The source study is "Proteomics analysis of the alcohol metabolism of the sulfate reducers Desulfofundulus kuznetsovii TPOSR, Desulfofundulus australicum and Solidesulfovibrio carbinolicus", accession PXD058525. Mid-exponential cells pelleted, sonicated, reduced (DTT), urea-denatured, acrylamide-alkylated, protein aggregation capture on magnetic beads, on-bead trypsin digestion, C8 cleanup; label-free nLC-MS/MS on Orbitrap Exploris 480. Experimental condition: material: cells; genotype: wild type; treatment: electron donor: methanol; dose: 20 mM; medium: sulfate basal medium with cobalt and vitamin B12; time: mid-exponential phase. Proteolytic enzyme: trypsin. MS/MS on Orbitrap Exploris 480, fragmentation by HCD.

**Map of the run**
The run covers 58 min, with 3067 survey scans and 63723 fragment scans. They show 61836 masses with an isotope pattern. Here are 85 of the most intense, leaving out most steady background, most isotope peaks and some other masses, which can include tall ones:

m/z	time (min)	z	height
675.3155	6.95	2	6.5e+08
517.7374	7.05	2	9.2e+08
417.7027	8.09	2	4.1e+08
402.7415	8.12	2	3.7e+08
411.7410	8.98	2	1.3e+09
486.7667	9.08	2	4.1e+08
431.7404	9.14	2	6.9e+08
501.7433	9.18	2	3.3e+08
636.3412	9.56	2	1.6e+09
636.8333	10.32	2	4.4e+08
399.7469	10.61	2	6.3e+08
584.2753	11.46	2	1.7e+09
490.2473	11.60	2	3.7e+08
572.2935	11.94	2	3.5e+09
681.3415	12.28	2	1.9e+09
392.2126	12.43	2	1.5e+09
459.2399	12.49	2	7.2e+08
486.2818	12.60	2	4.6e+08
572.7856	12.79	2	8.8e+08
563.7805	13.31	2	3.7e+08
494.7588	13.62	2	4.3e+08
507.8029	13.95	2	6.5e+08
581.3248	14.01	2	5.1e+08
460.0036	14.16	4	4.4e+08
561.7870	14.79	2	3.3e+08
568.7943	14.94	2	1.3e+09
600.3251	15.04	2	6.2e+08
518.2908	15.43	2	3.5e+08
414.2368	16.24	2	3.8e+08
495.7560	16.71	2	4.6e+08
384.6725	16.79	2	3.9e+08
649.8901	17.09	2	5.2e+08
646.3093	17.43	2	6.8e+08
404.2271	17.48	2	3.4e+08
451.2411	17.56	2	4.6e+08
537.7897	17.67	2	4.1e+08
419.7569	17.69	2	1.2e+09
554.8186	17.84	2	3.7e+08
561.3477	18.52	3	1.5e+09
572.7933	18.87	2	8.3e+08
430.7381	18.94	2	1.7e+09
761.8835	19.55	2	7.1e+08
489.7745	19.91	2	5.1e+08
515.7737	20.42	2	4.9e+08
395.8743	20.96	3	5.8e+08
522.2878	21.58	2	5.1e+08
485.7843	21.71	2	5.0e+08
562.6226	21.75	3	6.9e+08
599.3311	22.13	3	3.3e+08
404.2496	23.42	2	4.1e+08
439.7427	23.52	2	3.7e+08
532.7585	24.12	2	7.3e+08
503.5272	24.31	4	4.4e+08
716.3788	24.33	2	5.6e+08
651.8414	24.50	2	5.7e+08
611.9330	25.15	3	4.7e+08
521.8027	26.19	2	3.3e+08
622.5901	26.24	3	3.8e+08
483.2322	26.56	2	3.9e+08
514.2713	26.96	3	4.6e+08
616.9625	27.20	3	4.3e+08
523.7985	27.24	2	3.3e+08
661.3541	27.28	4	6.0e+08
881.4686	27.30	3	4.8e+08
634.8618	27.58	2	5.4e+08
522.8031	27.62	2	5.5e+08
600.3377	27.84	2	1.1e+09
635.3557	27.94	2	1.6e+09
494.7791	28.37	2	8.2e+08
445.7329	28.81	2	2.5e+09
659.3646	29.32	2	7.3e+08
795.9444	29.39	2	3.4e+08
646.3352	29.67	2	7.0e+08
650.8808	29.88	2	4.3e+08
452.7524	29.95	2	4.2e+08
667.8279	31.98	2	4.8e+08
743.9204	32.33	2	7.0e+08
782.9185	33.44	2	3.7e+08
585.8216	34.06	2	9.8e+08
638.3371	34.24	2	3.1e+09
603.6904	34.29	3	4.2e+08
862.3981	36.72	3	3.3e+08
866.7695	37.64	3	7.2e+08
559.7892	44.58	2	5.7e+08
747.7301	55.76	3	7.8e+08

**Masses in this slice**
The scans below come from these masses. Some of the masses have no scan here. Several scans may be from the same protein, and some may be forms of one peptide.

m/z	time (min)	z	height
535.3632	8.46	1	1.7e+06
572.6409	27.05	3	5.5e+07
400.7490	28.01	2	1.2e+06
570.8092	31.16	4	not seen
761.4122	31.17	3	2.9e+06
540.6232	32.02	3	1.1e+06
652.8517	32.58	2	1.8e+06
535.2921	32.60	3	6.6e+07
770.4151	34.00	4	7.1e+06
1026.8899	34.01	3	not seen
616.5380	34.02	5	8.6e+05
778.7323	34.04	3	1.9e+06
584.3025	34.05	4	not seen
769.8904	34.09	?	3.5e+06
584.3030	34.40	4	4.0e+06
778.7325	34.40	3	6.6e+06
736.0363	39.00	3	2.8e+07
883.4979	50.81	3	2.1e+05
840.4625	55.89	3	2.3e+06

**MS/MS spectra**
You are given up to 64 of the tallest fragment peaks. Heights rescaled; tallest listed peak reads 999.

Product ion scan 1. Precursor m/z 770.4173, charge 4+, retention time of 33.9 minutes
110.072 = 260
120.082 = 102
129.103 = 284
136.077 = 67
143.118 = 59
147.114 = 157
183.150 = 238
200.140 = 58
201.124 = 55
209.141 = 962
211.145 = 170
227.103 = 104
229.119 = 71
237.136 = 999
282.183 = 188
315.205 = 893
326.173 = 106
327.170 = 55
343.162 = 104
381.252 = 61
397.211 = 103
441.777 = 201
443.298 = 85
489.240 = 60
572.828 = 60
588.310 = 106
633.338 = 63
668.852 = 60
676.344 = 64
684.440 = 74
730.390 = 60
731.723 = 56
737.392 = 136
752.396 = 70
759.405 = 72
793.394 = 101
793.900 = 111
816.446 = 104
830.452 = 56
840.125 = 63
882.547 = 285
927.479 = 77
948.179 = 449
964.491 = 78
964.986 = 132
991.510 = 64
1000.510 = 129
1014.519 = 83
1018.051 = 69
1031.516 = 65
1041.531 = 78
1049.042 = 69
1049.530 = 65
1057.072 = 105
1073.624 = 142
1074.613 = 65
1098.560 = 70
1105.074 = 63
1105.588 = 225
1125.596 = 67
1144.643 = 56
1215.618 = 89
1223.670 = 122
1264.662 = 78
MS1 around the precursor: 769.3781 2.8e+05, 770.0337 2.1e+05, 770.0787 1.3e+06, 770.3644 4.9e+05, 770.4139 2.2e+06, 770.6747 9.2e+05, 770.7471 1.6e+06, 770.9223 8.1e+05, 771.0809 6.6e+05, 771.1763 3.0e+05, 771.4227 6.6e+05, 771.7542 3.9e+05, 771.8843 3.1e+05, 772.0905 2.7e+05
Candidate sequences:
#1 HVPEVAPVHLDAALEQDLAGAKQQFVPAK | fairly high, 90%
Peak identities:
  110.07 immonium H
  120.08 immonium F
  129.10 y1-H2O
  147.11 y1
  200.14 y2-H2O
  201.12 y2-NH3
  209.14 a2
  227.10 internal PE
  229.12 internal EV
  237.14 b2
  315.21 y3
  326.17 internal VPE
  397.21 internal PEVA
  572.83 y11++
  633.34 b6
  668.85 b13++
  730.39 b7
  948.18 y27+++
  991.51 y19-H2O++
  1000.51 y19++
  1057.07 y20++
  1073.62 y10
  1125.60 y21++
  1144.64 y11
  1223.67 y23++

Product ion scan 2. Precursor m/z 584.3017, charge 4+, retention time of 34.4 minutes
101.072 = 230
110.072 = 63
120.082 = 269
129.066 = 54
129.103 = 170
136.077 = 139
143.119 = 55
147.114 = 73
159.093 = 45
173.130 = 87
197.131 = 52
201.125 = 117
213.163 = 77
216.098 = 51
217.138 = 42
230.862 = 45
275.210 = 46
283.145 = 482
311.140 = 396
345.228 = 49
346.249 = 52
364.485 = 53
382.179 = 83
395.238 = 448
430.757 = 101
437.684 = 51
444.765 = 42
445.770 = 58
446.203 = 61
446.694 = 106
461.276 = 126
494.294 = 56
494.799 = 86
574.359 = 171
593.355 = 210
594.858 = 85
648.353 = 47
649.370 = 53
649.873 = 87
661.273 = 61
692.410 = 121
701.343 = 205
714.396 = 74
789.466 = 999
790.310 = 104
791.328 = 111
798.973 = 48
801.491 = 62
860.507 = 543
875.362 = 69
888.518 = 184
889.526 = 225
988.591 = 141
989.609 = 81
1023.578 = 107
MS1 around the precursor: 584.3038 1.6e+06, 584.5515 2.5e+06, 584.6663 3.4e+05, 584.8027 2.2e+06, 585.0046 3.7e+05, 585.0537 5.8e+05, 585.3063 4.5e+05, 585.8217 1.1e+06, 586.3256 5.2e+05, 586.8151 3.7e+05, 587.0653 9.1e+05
Candidate sequences:
#1 NFHFDETQQSLVSNILDAKK | high, 99%
Peak identities:
  101.07 immonium Q
  110.07 immonium H
  120.08 immonium F
  129.10 y1-H2O
  147.11 y1
  275.21 y2
  346.25 y3
  444.77 y8++
  461.28 y4
  494.29 y9++
  574.36 y5
  649.37 y12-H2O++
  649.87 y12-NH3++
  661.27 b5
  790.31 b6
  801.49 y7
  888.52 y8

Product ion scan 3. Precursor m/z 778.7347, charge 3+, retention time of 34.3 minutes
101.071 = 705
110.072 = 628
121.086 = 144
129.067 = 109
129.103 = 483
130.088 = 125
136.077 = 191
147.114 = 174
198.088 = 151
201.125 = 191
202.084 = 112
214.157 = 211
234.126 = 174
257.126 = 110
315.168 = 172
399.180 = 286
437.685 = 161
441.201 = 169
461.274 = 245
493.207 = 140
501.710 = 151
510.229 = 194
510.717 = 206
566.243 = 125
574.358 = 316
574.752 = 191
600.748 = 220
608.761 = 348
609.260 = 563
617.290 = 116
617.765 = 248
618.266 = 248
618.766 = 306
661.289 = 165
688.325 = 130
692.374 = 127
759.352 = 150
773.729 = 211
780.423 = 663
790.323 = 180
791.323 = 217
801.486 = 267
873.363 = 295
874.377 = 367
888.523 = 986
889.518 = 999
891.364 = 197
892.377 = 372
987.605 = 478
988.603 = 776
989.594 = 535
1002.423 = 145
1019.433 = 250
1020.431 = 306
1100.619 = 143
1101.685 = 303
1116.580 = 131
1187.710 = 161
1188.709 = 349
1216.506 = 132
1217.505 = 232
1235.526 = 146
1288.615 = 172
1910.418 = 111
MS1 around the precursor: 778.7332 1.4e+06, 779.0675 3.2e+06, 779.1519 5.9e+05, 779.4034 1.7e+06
Same neutral mass as scan 2, in a different charge state and at about the same time. Shared peaks include scan 2's b5, b6, y1, y4, y5, y7 and y8.
Candidate sequences:
#1 NFHFDETQQSLVSNILDAKK | high, 99%
Peak identities:
  101.07 immonium Q
  110.07 immonium H
  129.10 y1-H2O
  130.09 y1-NH3
  147.11 y1
  234.13 a2
  315.17 internal SNI
  399.18 b3
  461.27 y4
  501.71 b8-NH3++
  574.36 y5
  608.76 b10-H2O++
  609.26 b10-NH3++
  617.77 b10++
  618.27 b10++ isotope
  618.77 b10++ 2nd isotope
  661.29 b5
  790.32 b6
  801.49 y7
  873.36 b7-H2O
  888.52 y8
  889.52 y8 isotope
  891.36 b7
  987.61 y9
  1019.43 b8
  1020.43 b8 isotope
  1187.71 y11
  1216.51 b10-H2O
  1217.51 b10-NH3

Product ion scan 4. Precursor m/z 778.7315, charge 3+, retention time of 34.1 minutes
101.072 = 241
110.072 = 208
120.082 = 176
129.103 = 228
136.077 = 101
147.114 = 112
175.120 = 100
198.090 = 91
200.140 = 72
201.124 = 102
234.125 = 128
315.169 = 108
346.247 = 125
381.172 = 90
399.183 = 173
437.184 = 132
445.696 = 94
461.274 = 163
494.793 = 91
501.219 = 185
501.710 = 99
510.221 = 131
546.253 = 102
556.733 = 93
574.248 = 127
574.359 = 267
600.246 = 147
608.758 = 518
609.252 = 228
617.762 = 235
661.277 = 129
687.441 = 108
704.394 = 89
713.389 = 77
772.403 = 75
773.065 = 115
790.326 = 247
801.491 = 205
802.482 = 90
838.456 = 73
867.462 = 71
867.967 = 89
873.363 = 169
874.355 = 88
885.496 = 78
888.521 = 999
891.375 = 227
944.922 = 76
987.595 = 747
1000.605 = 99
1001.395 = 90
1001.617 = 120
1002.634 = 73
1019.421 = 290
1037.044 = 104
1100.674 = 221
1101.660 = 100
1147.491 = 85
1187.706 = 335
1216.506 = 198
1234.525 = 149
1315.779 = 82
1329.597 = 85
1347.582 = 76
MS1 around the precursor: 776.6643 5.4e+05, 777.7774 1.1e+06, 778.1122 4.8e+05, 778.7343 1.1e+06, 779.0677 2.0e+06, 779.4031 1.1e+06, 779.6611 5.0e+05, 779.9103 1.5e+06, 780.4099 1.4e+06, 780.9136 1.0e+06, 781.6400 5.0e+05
The same neutral mass as scan 2, at another charge and at about the same time. The peaks in common include scan 2's b5, b6, y1, y3, y4, y5, y7 and y8.
Candidate sequences:
#1 NFHFDETQQSLVSNILDAKK | high, 99%
Peak identities:
  101.07 immonium Q
  110.07 immonium H
  120.08 immonium F
  129.10 y1-H2O
  147.11 y1
  200.14 internal AK
  201.12 internal SL
  234.13 a2
  315.17 internal SNI
  346.25 y3
  381.17 b3-H2O
  399.18 b3
  437.18 b7-H2O++
  461.27 y4
  501.22 b8-H2O++
  501.71 b8-NH3++
  510.22 b8++
  546.25 b4
  574.25 b9++
  574.36 y5
  608.76 b10-H2O++
  609.25 b10-NH3++
  617.76 b10++
  661.28 b5
  687.44 y6
  773.07 precursor-NH3+++
  790.33 b6
  801.49 y7
  873.36 b7-H2O
  874.36 b7-NH3
  888.52 y8
  891.38 b7
  987.60 y9
  1019.42 b8
  1037.04 y18++
  1100.67 y10
  1147.49 b9
  1187.71 y11
  1216.51 b10-H2O
  1234.53 b10
  1315.78 y12
  1329.60 b11-H2O

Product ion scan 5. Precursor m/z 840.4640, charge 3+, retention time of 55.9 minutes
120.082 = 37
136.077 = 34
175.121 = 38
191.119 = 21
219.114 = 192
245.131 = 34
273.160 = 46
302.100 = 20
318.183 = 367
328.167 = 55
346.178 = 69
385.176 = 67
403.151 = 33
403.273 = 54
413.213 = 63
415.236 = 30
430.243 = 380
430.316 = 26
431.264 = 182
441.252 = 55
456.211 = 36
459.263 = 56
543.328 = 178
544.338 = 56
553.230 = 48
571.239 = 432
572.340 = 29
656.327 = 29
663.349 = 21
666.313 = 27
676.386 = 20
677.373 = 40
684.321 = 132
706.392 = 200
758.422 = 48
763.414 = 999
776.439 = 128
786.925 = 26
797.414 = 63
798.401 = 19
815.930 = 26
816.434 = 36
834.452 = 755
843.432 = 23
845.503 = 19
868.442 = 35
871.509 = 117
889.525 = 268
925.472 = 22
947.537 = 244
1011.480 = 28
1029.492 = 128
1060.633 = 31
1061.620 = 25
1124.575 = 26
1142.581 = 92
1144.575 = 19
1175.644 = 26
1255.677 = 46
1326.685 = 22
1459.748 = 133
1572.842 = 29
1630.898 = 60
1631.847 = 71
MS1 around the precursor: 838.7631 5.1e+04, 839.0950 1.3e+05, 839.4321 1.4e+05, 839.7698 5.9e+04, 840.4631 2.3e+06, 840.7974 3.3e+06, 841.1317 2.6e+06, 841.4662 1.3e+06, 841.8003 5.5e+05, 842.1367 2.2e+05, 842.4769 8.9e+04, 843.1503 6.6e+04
Candidate sequences:
#1 FAVLPFTIPATDADLLAGYLPSAR | high, 99%
Peak identities:
  120.08 immonium F
  136.08 immonium Y
  175.12 y1
  191.12 a2
  219.11 b2
  245.13 internal PF
  302.10 internal DAD
  318.18 b3
  328.17 internal PFT-H2O
  346.18 internal PFT
  385.18 internal PATD
  403.15 internal TDAD
  403.27 a4
  413.21 y4-NH3
  430.24 y4
  431.26 b4
  456.21 internal PATDA
  459.26 internal LPFT
  543.33 y5
  571.24 internal PATDAD
  706.39 y6
  758.42 b7-H2O
  763.41 y7
  776.44 b7
  815.93 y16++
  816.43 y8-H2O
  834.45 y8
  871.51 b8-H2O
  889.53 b8
  947.54 y9
  1175.64 y11
  1255.68 b12-H2O
  1459.75 b14
  1572.84 b15

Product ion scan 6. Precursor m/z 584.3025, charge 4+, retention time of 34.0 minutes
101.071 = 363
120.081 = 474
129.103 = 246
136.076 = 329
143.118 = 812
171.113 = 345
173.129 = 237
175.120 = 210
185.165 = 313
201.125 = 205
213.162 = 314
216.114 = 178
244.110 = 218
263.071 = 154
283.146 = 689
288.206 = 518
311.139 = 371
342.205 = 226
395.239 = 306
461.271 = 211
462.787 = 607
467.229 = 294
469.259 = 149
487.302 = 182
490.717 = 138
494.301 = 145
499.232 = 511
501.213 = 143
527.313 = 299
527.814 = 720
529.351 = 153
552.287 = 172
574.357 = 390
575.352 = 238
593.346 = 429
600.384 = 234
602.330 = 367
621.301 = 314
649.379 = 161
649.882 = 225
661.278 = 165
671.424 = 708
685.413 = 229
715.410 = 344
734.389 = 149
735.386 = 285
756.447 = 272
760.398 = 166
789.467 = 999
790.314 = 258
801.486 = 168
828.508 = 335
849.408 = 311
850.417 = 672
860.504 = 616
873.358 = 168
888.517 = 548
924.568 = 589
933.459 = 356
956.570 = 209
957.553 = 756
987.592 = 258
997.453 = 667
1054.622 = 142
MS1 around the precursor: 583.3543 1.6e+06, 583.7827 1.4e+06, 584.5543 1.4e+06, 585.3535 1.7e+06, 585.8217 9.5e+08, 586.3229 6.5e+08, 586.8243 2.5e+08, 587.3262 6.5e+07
The same neutral mass as scan 3, in a different charge state and at about the same time. The peaks in common include that scan's b5, b6, y4, y5, y7, y8 and y9.
Candidate sequences:
#1 NFHFDETQQSLVSNILDAKK | fairly high, 90%
Peak identities:
  101.07 immonium Q
  120.08 immonium F
  129.10 y1-H2O
  244.11 b2-H2O
  461.27 y4
  494.30 y9++
  501.21 b8-H2O++
  574.36 y5
  649.38 y12-H2O++
  649.88 y12-NH3++
  661.28 b5
  790.31 b6
  801.49 y7
  873.36 b7-H2O
  888.52 y8
  987.59 y9

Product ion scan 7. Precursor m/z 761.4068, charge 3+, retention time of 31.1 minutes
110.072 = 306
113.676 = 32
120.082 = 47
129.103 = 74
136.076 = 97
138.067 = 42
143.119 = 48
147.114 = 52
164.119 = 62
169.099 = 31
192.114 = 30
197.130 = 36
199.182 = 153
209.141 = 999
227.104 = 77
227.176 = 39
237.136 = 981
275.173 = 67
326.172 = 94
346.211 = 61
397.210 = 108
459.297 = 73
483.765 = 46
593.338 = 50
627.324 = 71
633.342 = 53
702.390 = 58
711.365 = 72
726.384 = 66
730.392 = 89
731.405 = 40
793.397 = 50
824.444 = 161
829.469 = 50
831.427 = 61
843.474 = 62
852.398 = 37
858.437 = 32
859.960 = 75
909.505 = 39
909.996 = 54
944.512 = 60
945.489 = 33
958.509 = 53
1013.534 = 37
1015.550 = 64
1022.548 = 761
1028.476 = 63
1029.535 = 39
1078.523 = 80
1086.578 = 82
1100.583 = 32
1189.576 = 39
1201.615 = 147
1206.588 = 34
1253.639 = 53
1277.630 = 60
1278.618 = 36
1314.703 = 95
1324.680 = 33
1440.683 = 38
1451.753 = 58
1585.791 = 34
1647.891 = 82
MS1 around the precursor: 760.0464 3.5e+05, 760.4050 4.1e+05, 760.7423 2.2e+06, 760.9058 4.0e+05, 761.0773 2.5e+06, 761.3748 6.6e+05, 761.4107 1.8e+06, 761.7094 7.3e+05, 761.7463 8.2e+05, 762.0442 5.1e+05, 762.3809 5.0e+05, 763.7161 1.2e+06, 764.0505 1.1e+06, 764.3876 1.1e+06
Candidate sequences:
#1 HVPEVAPVHLDAALEQDLAGAK via the M+2 peak | high, 99%
Peak identities:
  110.07 immonium H
  129.10 y1-H2O
  147.11 y1
  169.10 internal AP
  197.13 internal VP
  209.14 a2
  227.10 internal PE
  237.14 b2
  275.17 y3
  326.17 internal VPE
  346.21 y4
  397.21 internal PEVA
  459.30 y5
  483.77 b9++
  593.34 internal PEVAPV
  633.34 b6
  702.39 y7
  726.38 y14++
  730.39 b7
  824.44 y16++
  829.47 b8
  831.43 y8
  859.96 y17++
  909.51 y18++
  944.51 y9
  1013.53 y20-H2O++
  1015.55 y10
  1022.55 y20++
  1086.58 y11
  1201.62 y12
  1314.70 y13
  1451.75 y14
  1647.89 y16

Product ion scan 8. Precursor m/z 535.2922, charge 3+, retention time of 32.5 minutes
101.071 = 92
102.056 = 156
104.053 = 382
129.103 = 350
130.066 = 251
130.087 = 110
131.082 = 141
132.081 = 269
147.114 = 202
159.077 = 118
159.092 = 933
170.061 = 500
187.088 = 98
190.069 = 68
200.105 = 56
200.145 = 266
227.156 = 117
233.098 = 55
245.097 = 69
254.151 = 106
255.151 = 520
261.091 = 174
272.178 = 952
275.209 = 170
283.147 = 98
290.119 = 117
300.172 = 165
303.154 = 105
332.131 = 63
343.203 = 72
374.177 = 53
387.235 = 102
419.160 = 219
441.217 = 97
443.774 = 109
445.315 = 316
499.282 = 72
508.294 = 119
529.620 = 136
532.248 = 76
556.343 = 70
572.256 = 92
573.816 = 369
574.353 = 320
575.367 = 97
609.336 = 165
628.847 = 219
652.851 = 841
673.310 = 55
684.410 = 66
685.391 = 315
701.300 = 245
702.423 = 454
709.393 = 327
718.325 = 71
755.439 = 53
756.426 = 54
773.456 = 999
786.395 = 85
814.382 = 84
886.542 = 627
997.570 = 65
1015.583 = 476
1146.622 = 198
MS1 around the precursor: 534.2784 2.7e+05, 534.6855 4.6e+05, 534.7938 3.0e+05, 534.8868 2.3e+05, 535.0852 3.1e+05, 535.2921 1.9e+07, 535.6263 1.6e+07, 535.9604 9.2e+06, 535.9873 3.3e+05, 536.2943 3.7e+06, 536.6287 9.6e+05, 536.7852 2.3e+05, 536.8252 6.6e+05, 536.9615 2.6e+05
Candidate sequences:
#1 WLSAMELAQEGLKK | high, 99%
Peak identities:
  101.07 immonium Q
  102.06 immonium E
  104.05 immonium M
  129.10 y1-H2O
  130.09 y1-NH3
  131.08 internal SA-CO
  147.11 y1
  159.08 internal SA
  159.09 immonium W
  200.11 internal AQ
  233.10 internal ME-CO
  261.09 internal ME
  272.18 a2
  275.21 y2
  290.12 internal SAM
  300.17 b2
  332.13 internal AME
  343.20 y6-NH3++
  374.18 internal MEL
  387.24 y7++
  419.16 internal SAME
  443.77 y8++
  445.32 y4
  508.29 y9++
  529.62 precursor-NH3+++
  556.34 y5-H2O
  573.82 y10++
  574.35 y5
  609.34 y11++
  652.85 y12++
  684.41 y6-H2O
  685.39 y6-NH3
  702.42 y6
  709.39 y13++
  718.33 b6
  755.44 y7-H2O
  756.43 y7-NH3
  773.46 y7
  886.54 y8
  997.57 y9-H2O
  1015.58 y9
  1146.62 y10

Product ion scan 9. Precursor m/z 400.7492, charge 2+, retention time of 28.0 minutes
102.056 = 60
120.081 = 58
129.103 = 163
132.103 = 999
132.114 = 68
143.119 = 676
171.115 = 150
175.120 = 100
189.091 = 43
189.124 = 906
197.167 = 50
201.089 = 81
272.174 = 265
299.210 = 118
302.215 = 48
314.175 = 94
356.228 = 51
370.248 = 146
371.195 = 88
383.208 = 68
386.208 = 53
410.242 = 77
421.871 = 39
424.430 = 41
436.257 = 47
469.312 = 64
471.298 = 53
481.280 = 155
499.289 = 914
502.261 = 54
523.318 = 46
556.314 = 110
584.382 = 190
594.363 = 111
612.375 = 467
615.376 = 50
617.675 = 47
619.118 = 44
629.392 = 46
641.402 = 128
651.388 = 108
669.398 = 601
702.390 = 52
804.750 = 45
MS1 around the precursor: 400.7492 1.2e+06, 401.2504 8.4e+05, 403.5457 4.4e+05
Candidate sequences:
#1 KGIAELGL | high, 99%
Peak identities:
  102.06 immonium E
  132.10 y1
  171.12 y2-H2O
  189.12 y2
  201.09 internal AE
  299.21 b3
  314.18 internal IAE
  370.25 b4
  371.20 internal GIAE
  471.30 a5
  481.28 b5-H2O
  499.29 b5
  584.38 a6
  594.36 b6-H2O
  612.38 b6
  615.38 y6
  641.40 a7
  651.39 b7-H2O
  669.40 b7

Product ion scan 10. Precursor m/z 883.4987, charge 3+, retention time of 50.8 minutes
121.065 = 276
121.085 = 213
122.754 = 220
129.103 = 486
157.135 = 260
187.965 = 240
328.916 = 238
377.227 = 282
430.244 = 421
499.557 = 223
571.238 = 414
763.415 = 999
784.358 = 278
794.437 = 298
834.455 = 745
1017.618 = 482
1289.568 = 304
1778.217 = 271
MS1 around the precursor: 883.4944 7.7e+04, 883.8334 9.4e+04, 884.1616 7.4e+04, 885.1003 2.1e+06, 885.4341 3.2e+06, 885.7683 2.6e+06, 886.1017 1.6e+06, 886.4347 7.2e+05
Candidate sequences:
#1 KFAVLPFTIPATDADLLAGYLPSAR via the M+1 peak | low, 60%
#2 other | low, 40%
Peak identities:
  430.24 y4
  571.24 internal PATDAD
  763.42 y7
  794.44 b15++
  834.46 y8
  1017.62 b9

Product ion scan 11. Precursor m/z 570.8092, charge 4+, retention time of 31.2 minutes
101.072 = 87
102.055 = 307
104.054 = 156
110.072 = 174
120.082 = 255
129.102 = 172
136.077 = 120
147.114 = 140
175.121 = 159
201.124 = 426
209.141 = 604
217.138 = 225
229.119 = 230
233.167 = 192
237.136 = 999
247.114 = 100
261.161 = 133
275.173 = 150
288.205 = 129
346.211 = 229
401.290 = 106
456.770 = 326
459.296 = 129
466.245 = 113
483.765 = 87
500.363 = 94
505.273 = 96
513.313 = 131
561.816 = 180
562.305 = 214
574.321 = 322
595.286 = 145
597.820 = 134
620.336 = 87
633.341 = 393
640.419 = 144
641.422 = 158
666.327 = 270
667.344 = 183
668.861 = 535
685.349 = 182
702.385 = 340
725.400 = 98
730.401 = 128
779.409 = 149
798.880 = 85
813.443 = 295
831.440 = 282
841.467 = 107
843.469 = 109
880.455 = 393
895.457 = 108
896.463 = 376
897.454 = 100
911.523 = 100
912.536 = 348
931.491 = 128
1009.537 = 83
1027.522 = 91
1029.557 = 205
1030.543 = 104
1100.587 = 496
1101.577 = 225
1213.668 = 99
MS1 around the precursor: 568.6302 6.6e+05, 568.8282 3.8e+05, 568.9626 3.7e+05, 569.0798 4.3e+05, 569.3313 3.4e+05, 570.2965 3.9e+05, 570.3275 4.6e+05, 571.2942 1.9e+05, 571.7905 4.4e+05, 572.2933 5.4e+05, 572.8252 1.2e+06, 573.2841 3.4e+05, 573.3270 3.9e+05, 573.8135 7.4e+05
Compared with scan 1, the neutral mass is about 798.43 Da lighter. Shared peaks include scan 1's b2, b6, b7, b13++ and y1. Shifted by that mass: that scan's y11 to 346.21 (y4 here).
Candidate sequences:
#1 HVPEVAPVHLDAALEQDLAGAK | high, 99%
Peak identities:
  101.07 immonium Q
  102.06 immonium E
  110.07 immonium H
  129.10 y1-H2O
  147.11 y1
  201.12 y2-NH3
  209.14 a2
  237.14 b2
  275.17 y3
  346.21 y4
  459.30 y5
  483.77 b9++
  562.31 b5
  574.32 y6
  597.82 b11++
  633.34 b6
  668.86 b13++
  685.35 y7-NH3
  702.39 y7
  725.40 b14++
  730.40 b7

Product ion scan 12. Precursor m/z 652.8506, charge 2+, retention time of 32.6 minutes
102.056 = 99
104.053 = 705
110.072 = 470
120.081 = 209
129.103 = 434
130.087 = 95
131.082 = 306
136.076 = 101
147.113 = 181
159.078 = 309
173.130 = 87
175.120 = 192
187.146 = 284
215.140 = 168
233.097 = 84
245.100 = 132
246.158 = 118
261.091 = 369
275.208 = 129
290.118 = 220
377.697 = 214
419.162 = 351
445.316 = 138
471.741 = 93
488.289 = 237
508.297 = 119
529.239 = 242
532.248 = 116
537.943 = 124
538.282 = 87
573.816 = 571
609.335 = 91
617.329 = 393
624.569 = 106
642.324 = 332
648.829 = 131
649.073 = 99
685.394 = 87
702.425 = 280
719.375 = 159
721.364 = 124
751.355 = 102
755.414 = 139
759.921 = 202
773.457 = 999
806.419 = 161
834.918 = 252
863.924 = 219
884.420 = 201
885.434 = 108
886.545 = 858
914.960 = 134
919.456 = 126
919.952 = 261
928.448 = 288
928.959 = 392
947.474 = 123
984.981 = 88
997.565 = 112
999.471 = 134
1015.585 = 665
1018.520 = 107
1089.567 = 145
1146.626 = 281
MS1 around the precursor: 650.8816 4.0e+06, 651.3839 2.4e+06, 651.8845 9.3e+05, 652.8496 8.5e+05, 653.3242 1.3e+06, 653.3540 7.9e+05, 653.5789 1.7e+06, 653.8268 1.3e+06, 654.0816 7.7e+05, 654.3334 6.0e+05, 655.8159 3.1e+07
Relative to scan 8, the neutral mass is about 299.17 Da lighter. The two peak together, so the shorter may have broken off the longer in the ion source. The peaks in common include that scan's y6, y7, y8, y9, y9++, y10, y10++ and y11++. Shifted by that mass: scan 8's b6 to 419.16 (b4 here).
Candidate sequences:
#1 SAMELAQEGLKK | high, 99%
Peak identities:
  102.06 immonium E
  104.05 immonium M
  129.10 y1-H2O
  130.09 y1-NH3
  131.08 a2
  147.11 y1
  159.08 b2
  233.10 internal ME-CO
  261.09 internal ME
  275.21 y2
  290.12 b3
  419.16 b4
  445.32 y4
  508.30 y9++
  532.25 b5
  573.82 y10++
  609.34 y11++
  685.39 y6-NH3
  702.43 y6
  773.46 y7
  886.55 y8
  997.57 y9-H2O
  1015.59 y9
  1146.63 y10

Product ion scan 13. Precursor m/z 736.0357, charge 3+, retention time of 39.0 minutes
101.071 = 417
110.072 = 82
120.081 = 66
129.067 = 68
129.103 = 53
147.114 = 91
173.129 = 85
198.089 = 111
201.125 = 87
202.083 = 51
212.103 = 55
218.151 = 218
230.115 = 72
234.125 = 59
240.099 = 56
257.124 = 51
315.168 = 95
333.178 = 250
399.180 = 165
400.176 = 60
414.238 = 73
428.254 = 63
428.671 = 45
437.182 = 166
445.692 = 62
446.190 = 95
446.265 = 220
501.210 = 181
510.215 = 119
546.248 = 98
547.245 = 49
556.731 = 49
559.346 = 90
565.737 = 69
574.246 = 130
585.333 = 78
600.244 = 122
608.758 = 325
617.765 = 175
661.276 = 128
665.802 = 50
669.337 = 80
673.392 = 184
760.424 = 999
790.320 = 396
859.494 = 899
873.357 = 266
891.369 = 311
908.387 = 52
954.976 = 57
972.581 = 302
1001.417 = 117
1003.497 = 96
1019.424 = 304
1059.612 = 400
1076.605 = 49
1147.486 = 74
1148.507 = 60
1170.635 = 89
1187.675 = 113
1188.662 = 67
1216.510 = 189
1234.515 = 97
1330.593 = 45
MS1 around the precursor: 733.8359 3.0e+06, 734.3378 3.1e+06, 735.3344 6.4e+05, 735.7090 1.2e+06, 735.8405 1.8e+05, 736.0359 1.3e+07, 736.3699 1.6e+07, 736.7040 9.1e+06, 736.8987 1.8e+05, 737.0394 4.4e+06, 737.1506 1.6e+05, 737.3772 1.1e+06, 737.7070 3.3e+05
Relative to scan 4, this peptide measures about 128.09 Da lighter. The peaks in common include that scan's b7, b8, b8++, b9, b9++, b10, b10++ and y1. Moved by the same mass: that scan's y4 to 333.18 (y3 here), y5 to 446.27 (y4 here), y6 to 559.35 (y5 here), y7 to 673.39 (y6 here), y8 to 760.42 (y7 here).
Candidate sequences:
#1 NFHFDETQQSLVSNILDAK | high, 99%
Peak identities:
  101.07 immonium Q
  110.07 immonium H
  120.08 immonium F
  129.10 y1-H2O
  147.11 y1
  201.13 y2-NH3
  202.08 internal SN
  212.10 internal TQ-H2O
  218.15 y2
  230.12 internal TQ
  234.13 a2
  257.12 internal QQ
  315.17 y3-H2O
  333.18 y3
  399.18 b3
  414.24 internal LVSN
  428.25 y4-H2O
  437.18 b7-H2O++
  446.19 b7++
  446.27 y4
  501.21 b8-H2O++
  510.22 b8++
  546.25 b4
  559.35 y5
  565.74 b9-NH3++
  574.25 b9++
  585.33 y11-H2O++
  608.76 b10-H2O++
  617.77 b10++
  661.28 b5
  673.39 y6
  760.42 y7
  790.32 b6
  859.49 y8
  873.36 b7-H2O
  891.37 b7
  972.58 y9
  1001.42 b8-H2O
  1019.42 b8
  1059.61 y10
  1147.49 b9
  1170.64 y11-NH3
  1187.68 y11
  1216.51 b10-H2O
  1234.52 b10

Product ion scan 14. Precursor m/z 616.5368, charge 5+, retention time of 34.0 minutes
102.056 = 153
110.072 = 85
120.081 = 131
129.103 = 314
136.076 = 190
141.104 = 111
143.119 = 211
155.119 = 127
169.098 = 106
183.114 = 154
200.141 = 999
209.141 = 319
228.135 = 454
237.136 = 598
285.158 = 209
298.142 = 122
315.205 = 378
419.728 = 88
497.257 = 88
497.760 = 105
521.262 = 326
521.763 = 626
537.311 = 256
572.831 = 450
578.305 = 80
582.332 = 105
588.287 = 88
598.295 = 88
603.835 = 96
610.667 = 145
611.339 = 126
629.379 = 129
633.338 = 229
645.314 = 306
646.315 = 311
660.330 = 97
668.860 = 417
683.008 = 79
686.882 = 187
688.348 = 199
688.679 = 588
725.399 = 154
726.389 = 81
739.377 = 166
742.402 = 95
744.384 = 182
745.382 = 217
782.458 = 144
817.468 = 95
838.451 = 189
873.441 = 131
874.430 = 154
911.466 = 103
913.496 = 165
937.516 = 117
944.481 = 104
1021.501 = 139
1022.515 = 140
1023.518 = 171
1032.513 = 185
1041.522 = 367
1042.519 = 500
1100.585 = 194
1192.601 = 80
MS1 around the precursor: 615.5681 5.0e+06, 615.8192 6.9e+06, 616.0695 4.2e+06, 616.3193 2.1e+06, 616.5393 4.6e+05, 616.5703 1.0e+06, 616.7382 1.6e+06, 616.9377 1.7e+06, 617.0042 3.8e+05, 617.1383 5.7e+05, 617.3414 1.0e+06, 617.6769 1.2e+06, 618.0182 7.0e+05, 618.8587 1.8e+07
The same neutral mass as scan 1, in a different charge state and at about the same time. The peaks in common include that scan's b2, b6, b13++, y3 and y11++.
Candidate sequences:
#1 HVPEVAPVHLDAALEQDLAGAKQQFVPAK | fairly high, 90%
Peak identities:
  102.06 immonium E
  110.07 immonium H
  120.08 immonium F
  129.10 y1-H2O
  200.14 y2-H2O
  209.14 a2
  237.14 b2
  315.21 y3
  537.31 y10++
  572.83 y11++
  629.38 y12++
  633.34 b6
  668.86 b13++
  686.88 y13++
  725.40 b14++
  742.40 y14-NH3++
  817.47 y7
  911.47 b17++
  1023.52 b20-NH3++
Likely also present: NLGLPEDQKFYLPAEVGEHFR (4+, m/z 615.57): b2 228.14, b3 285.16, y5 645.31, y6 744.38, y9 1041.52

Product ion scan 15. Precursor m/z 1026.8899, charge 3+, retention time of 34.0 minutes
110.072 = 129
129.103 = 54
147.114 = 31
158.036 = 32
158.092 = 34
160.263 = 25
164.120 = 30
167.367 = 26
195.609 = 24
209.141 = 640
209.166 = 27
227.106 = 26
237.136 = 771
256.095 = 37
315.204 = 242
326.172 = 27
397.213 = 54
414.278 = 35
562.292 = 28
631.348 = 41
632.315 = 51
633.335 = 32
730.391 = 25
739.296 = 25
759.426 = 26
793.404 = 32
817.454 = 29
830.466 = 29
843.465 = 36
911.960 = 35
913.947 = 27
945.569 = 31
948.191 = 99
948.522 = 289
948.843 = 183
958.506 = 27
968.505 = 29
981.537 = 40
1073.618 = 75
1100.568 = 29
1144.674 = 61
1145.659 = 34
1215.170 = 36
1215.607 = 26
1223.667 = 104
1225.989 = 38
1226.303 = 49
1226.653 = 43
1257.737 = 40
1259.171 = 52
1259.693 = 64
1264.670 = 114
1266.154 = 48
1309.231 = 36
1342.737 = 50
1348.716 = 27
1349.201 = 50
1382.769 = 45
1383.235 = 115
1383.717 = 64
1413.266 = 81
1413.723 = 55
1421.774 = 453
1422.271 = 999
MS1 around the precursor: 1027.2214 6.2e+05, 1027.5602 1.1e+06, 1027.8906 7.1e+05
Same neutral mass as scan 14, in a different charge state and at about the same time. The peaks in common include scan 14's b2, b6, y3 and y7.
Candidate sequences:
#1 HVPEVAPVHLDAALEQDLAGAKQQFVPAK | fairly high, 90%
Peak identities:
  110.07 immonium H
  129.10 y1-H2O
  147.11 y1
  209.14 a2
  227.11 internal PE
  237.14 b2
  315.20 y3
  326.17 internal VPE
  397.21 internal PEVA
  414.28 y4
  562.29 b5
  633.34 b6
  730.39 b7
  817.45 y7
  945.57 y8
  948.52 b9-H2O
  1073.62 y10
  1144.67 y11
  1215.17 y23-NH3++
  1223.67 y23++
  1257.74 y12
  1259.17 y24++
  1413.27 y27-NH3++
  1421.77 y27++
  1422.27 b27-H2O++

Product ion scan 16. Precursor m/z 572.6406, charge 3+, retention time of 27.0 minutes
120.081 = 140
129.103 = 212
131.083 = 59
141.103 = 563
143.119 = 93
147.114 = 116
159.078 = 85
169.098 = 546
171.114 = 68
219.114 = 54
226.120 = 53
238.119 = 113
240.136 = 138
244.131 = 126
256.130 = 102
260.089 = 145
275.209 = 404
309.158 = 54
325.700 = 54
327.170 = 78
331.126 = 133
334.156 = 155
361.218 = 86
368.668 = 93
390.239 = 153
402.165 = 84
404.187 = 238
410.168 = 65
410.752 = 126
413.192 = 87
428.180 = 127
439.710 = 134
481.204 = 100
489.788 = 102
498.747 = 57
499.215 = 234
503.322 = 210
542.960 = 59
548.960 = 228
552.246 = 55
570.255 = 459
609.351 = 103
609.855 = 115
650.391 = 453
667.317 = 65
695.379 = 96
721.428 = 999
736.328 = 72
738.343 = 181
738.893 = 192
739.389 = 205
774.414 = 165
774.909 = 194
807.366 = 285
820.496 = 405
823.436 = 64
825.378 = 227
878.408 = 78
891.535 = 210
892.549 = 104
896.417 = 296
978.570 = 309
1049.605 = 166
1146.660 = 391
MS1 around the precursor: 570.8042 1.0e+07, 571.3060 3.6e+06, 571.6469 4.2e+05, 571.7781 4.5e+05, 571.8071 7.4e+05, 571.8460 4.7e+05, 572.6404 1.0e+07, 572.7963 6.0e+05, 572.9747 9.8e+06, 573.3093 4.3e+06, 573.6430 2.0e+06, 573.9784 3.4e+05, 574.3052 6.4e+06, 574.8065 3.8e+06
Candidate sequences:
#1 APASGDAPASAVAFLDKK | fairly high, 90%
#2 PAASGDAPASAVAFLDKK | very low, 10%
The order of two neighbouring residues is in doubt.
Peak identities (top candidate):
  120.08 immonium F
  129.10 y1-H2O
  131.08 internal AS-CO
  141.10 a2
  143.12 internal AV-CO
  147.11 y1
  159.08 internal AS
  169.10 b2
  171.11 internal AV
  219.11 internal AF
  238.12 internal PAS-H2O
  240.14 b3
  244.13 internal DK
  256.13 internal PAS
  260.09 internal SGD
  275.21 y2
  309.16 b4-H2O
  325.70 y5++
  327.17 b4
  331.13 internal ASGD
  361.22 y6++
  390.24 y3
  410.75 y7++
  428.18 internal PASGD
  481.20 b6-H2O
  489.79 y9++
  499.22 b6
  503.32 y4
  548.96 y17+++
  552.25 b7-H2O
  570.26 b7
  609.35 y12++
  609.86 y12++ isotope
  650.39 y5
  695.38 y14++
  721.43 y6
  738.34 b9
  738.89 y15++
  739.39 y15++ isotope
  774.41 y16++
  774.91 y16++ isotope
  807.37 b10-H2O
  820.50 y7
  825.38 b10
  878.41 b11-H2O
  891.54 y8
  896.42 b11
  978.57 y9
  1049.61 y10
  1146.66 y11

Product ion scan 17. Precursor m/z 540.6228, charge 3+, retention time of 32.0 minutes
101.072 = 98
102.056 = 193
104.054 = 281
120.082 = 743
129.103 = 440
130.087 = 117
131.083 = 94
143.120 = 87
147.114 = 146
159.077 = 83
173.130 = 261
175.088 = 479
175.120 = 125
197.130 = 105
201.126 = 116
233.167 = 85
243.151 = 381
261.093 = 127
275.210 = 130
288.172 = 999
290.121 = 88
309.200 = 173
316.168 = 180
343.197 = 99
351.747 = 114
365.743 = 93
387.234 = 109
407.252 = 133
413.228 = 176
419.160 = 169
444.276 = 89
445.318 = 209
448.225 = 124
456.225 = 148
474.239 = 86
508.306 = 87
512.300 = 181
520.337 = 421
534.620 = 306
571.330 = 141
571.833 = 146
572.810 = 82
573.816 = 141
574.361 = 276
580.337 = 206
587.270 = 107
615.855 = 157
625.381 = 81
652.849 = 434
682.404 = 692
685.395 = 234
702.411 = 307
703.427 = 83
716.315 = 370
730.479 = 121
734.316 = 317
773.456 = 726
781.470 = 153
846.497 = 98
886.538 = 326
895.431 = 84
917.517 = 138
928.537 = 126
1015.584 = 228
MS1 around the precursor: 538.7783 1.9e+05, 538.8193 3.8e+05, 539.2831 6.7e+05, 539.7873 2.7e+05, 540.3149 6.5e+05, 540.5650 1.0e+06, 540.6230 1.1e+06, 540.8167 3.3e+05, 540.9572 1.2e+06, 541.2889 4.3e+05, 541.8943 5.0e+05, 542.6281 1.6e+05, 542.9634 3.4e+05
Relative to scan 8, the neutral mass is about 15.99 Da heavier. The peaks in common include that scan's y6, y7, y7++, y8, y9, y9++, y10++ and y12++. Shifted by that mass: that scan's b2 to 316.17, b6 to 734.32.
Candidate sequences:
#1 W(+15.99)LSAMELAQEGLKK | high, 99%
Peak identities:
  101.07 immonium Q
  102.06 immonium E
  104.05 immonium M
  129.10 y1-H2O
  130.09 y1-NH3
  131.08 internal SA-CO
  147.11 y1
  159.08 internal SA
  173.13 internal LS-CO
  175.09 a1
  201.13 internal LS
  261.09 internal ME
  275.21 y2
  288.17 a2
  290.12 internal SAM
  316.17 b2
  343.20 y6-NH3++
  387.23 y7++
  419.16 internal SAME
  445.32 y4
  456.23 b4-H2O
  474.24 b4
  508.31 y9++
  534.62 precursor-H2O+++
  573.82 y10++
  574.36 y5
  587.27 b5-H2O
  652.85 y12++
  685.40 y6-NH3
  702.41 y6
  716.32 b6-H2O
  734.32 b6
  773.46 y7
  886.54 y8
  1015.58 y9
Likely also present: IRHLPIIDGSGAFVGLVTHR (4+, m/z 540.31): y1 175.12, b3 407.25, y3 413.23, y4 512.30, b4 520.34, y5 625.38, y6 682.40, b6 730.48, y7 781.47, y8 928.54

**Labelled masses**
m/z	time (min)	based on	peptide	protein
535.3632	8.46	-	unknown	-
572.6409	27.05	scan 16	APASGDAPASAVAFLDKK	Lipoprotein (A0A4P6HM36)
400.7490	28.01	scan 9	KGIAELGL	Lipoprotein (A0A4P6HM36)
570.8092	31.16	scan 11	HVPEVAPVHLDAALEQDLAGAK	Lipoprotein (A0A4P6HM36)
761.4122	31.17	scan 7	HVPEVAPVHLDAALEQDLAGAK via the M+2 peak	Lipoprotein (A0A4P6HM36)
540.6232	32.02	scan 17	W(+15.99)LSAMELAQEGLKK	Lipoprotein (A0A4P6HM36)
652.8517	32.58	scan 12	SAMELAQEGLKK	Lipoprotein (A0A4P6HM36)
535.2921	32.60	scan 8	WLSAMELAQEGLKK	Lipoprotein (A0A4P6HM36)
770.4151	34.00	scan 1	HVPEVAPVHLDAALEQDLAGAKQQFVPAK	Lipoprotein (A0A4P6HM36)
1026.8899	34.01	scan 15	HVPEVAPVHLDAALEQDLAGAKQQFVPAK	Lipoprotein (A0A4P6HM36)
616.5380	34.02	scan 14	HVPEVAPVHLDAALEQDLAGAKQQFVPAK	Lipoprotein (A0A4P6HM36)
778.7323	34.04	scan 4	NFHFDETQQSLVSNILDAKK	Lipoprotein (A0A4P6HM36)
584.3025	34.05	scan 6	NFHFDETQQSLVSNILDAKK	Lipoprotein (A0A4P6HM36)
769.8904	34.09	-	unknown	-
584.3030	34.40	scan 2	NFHFDETQQSLVSNILDAKK	Lipoprotein (A0A4P6HM36)
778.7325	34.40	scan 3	NFHFDETQQSLVSNILDAKK	Lipoprotein (A0A4P6HM36)
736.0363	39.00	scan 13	NFHFDETQQSLVSNILDAK	Lipoprotein (A0A4P6HM36)
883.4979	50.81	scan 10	KFAVLPFTIPATDADLLAGYLPSAR via the M+1 peak (uncertain)	Lipoprotein (A0A4P6HM36), if the peptide is right
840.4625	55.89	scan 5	FAVLPFTIPATDADLLAGYLPSAR	Lipoprotein (A0A4P6HM36)

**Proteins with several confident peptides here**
- Scans 1, 2, 3, 4, 5, 6, 7, 8, 9, 11, 12, 13, 14, 15, 16 and 17: 9 peptides of Lipoprotein (C3Y92_10755, A0A4P6HM36, Solidesulfovibrio carbinolicus). These scans cover residues 32-102, 179-198 and 206-226 of its 226 residues. Scan 10 may belong here too.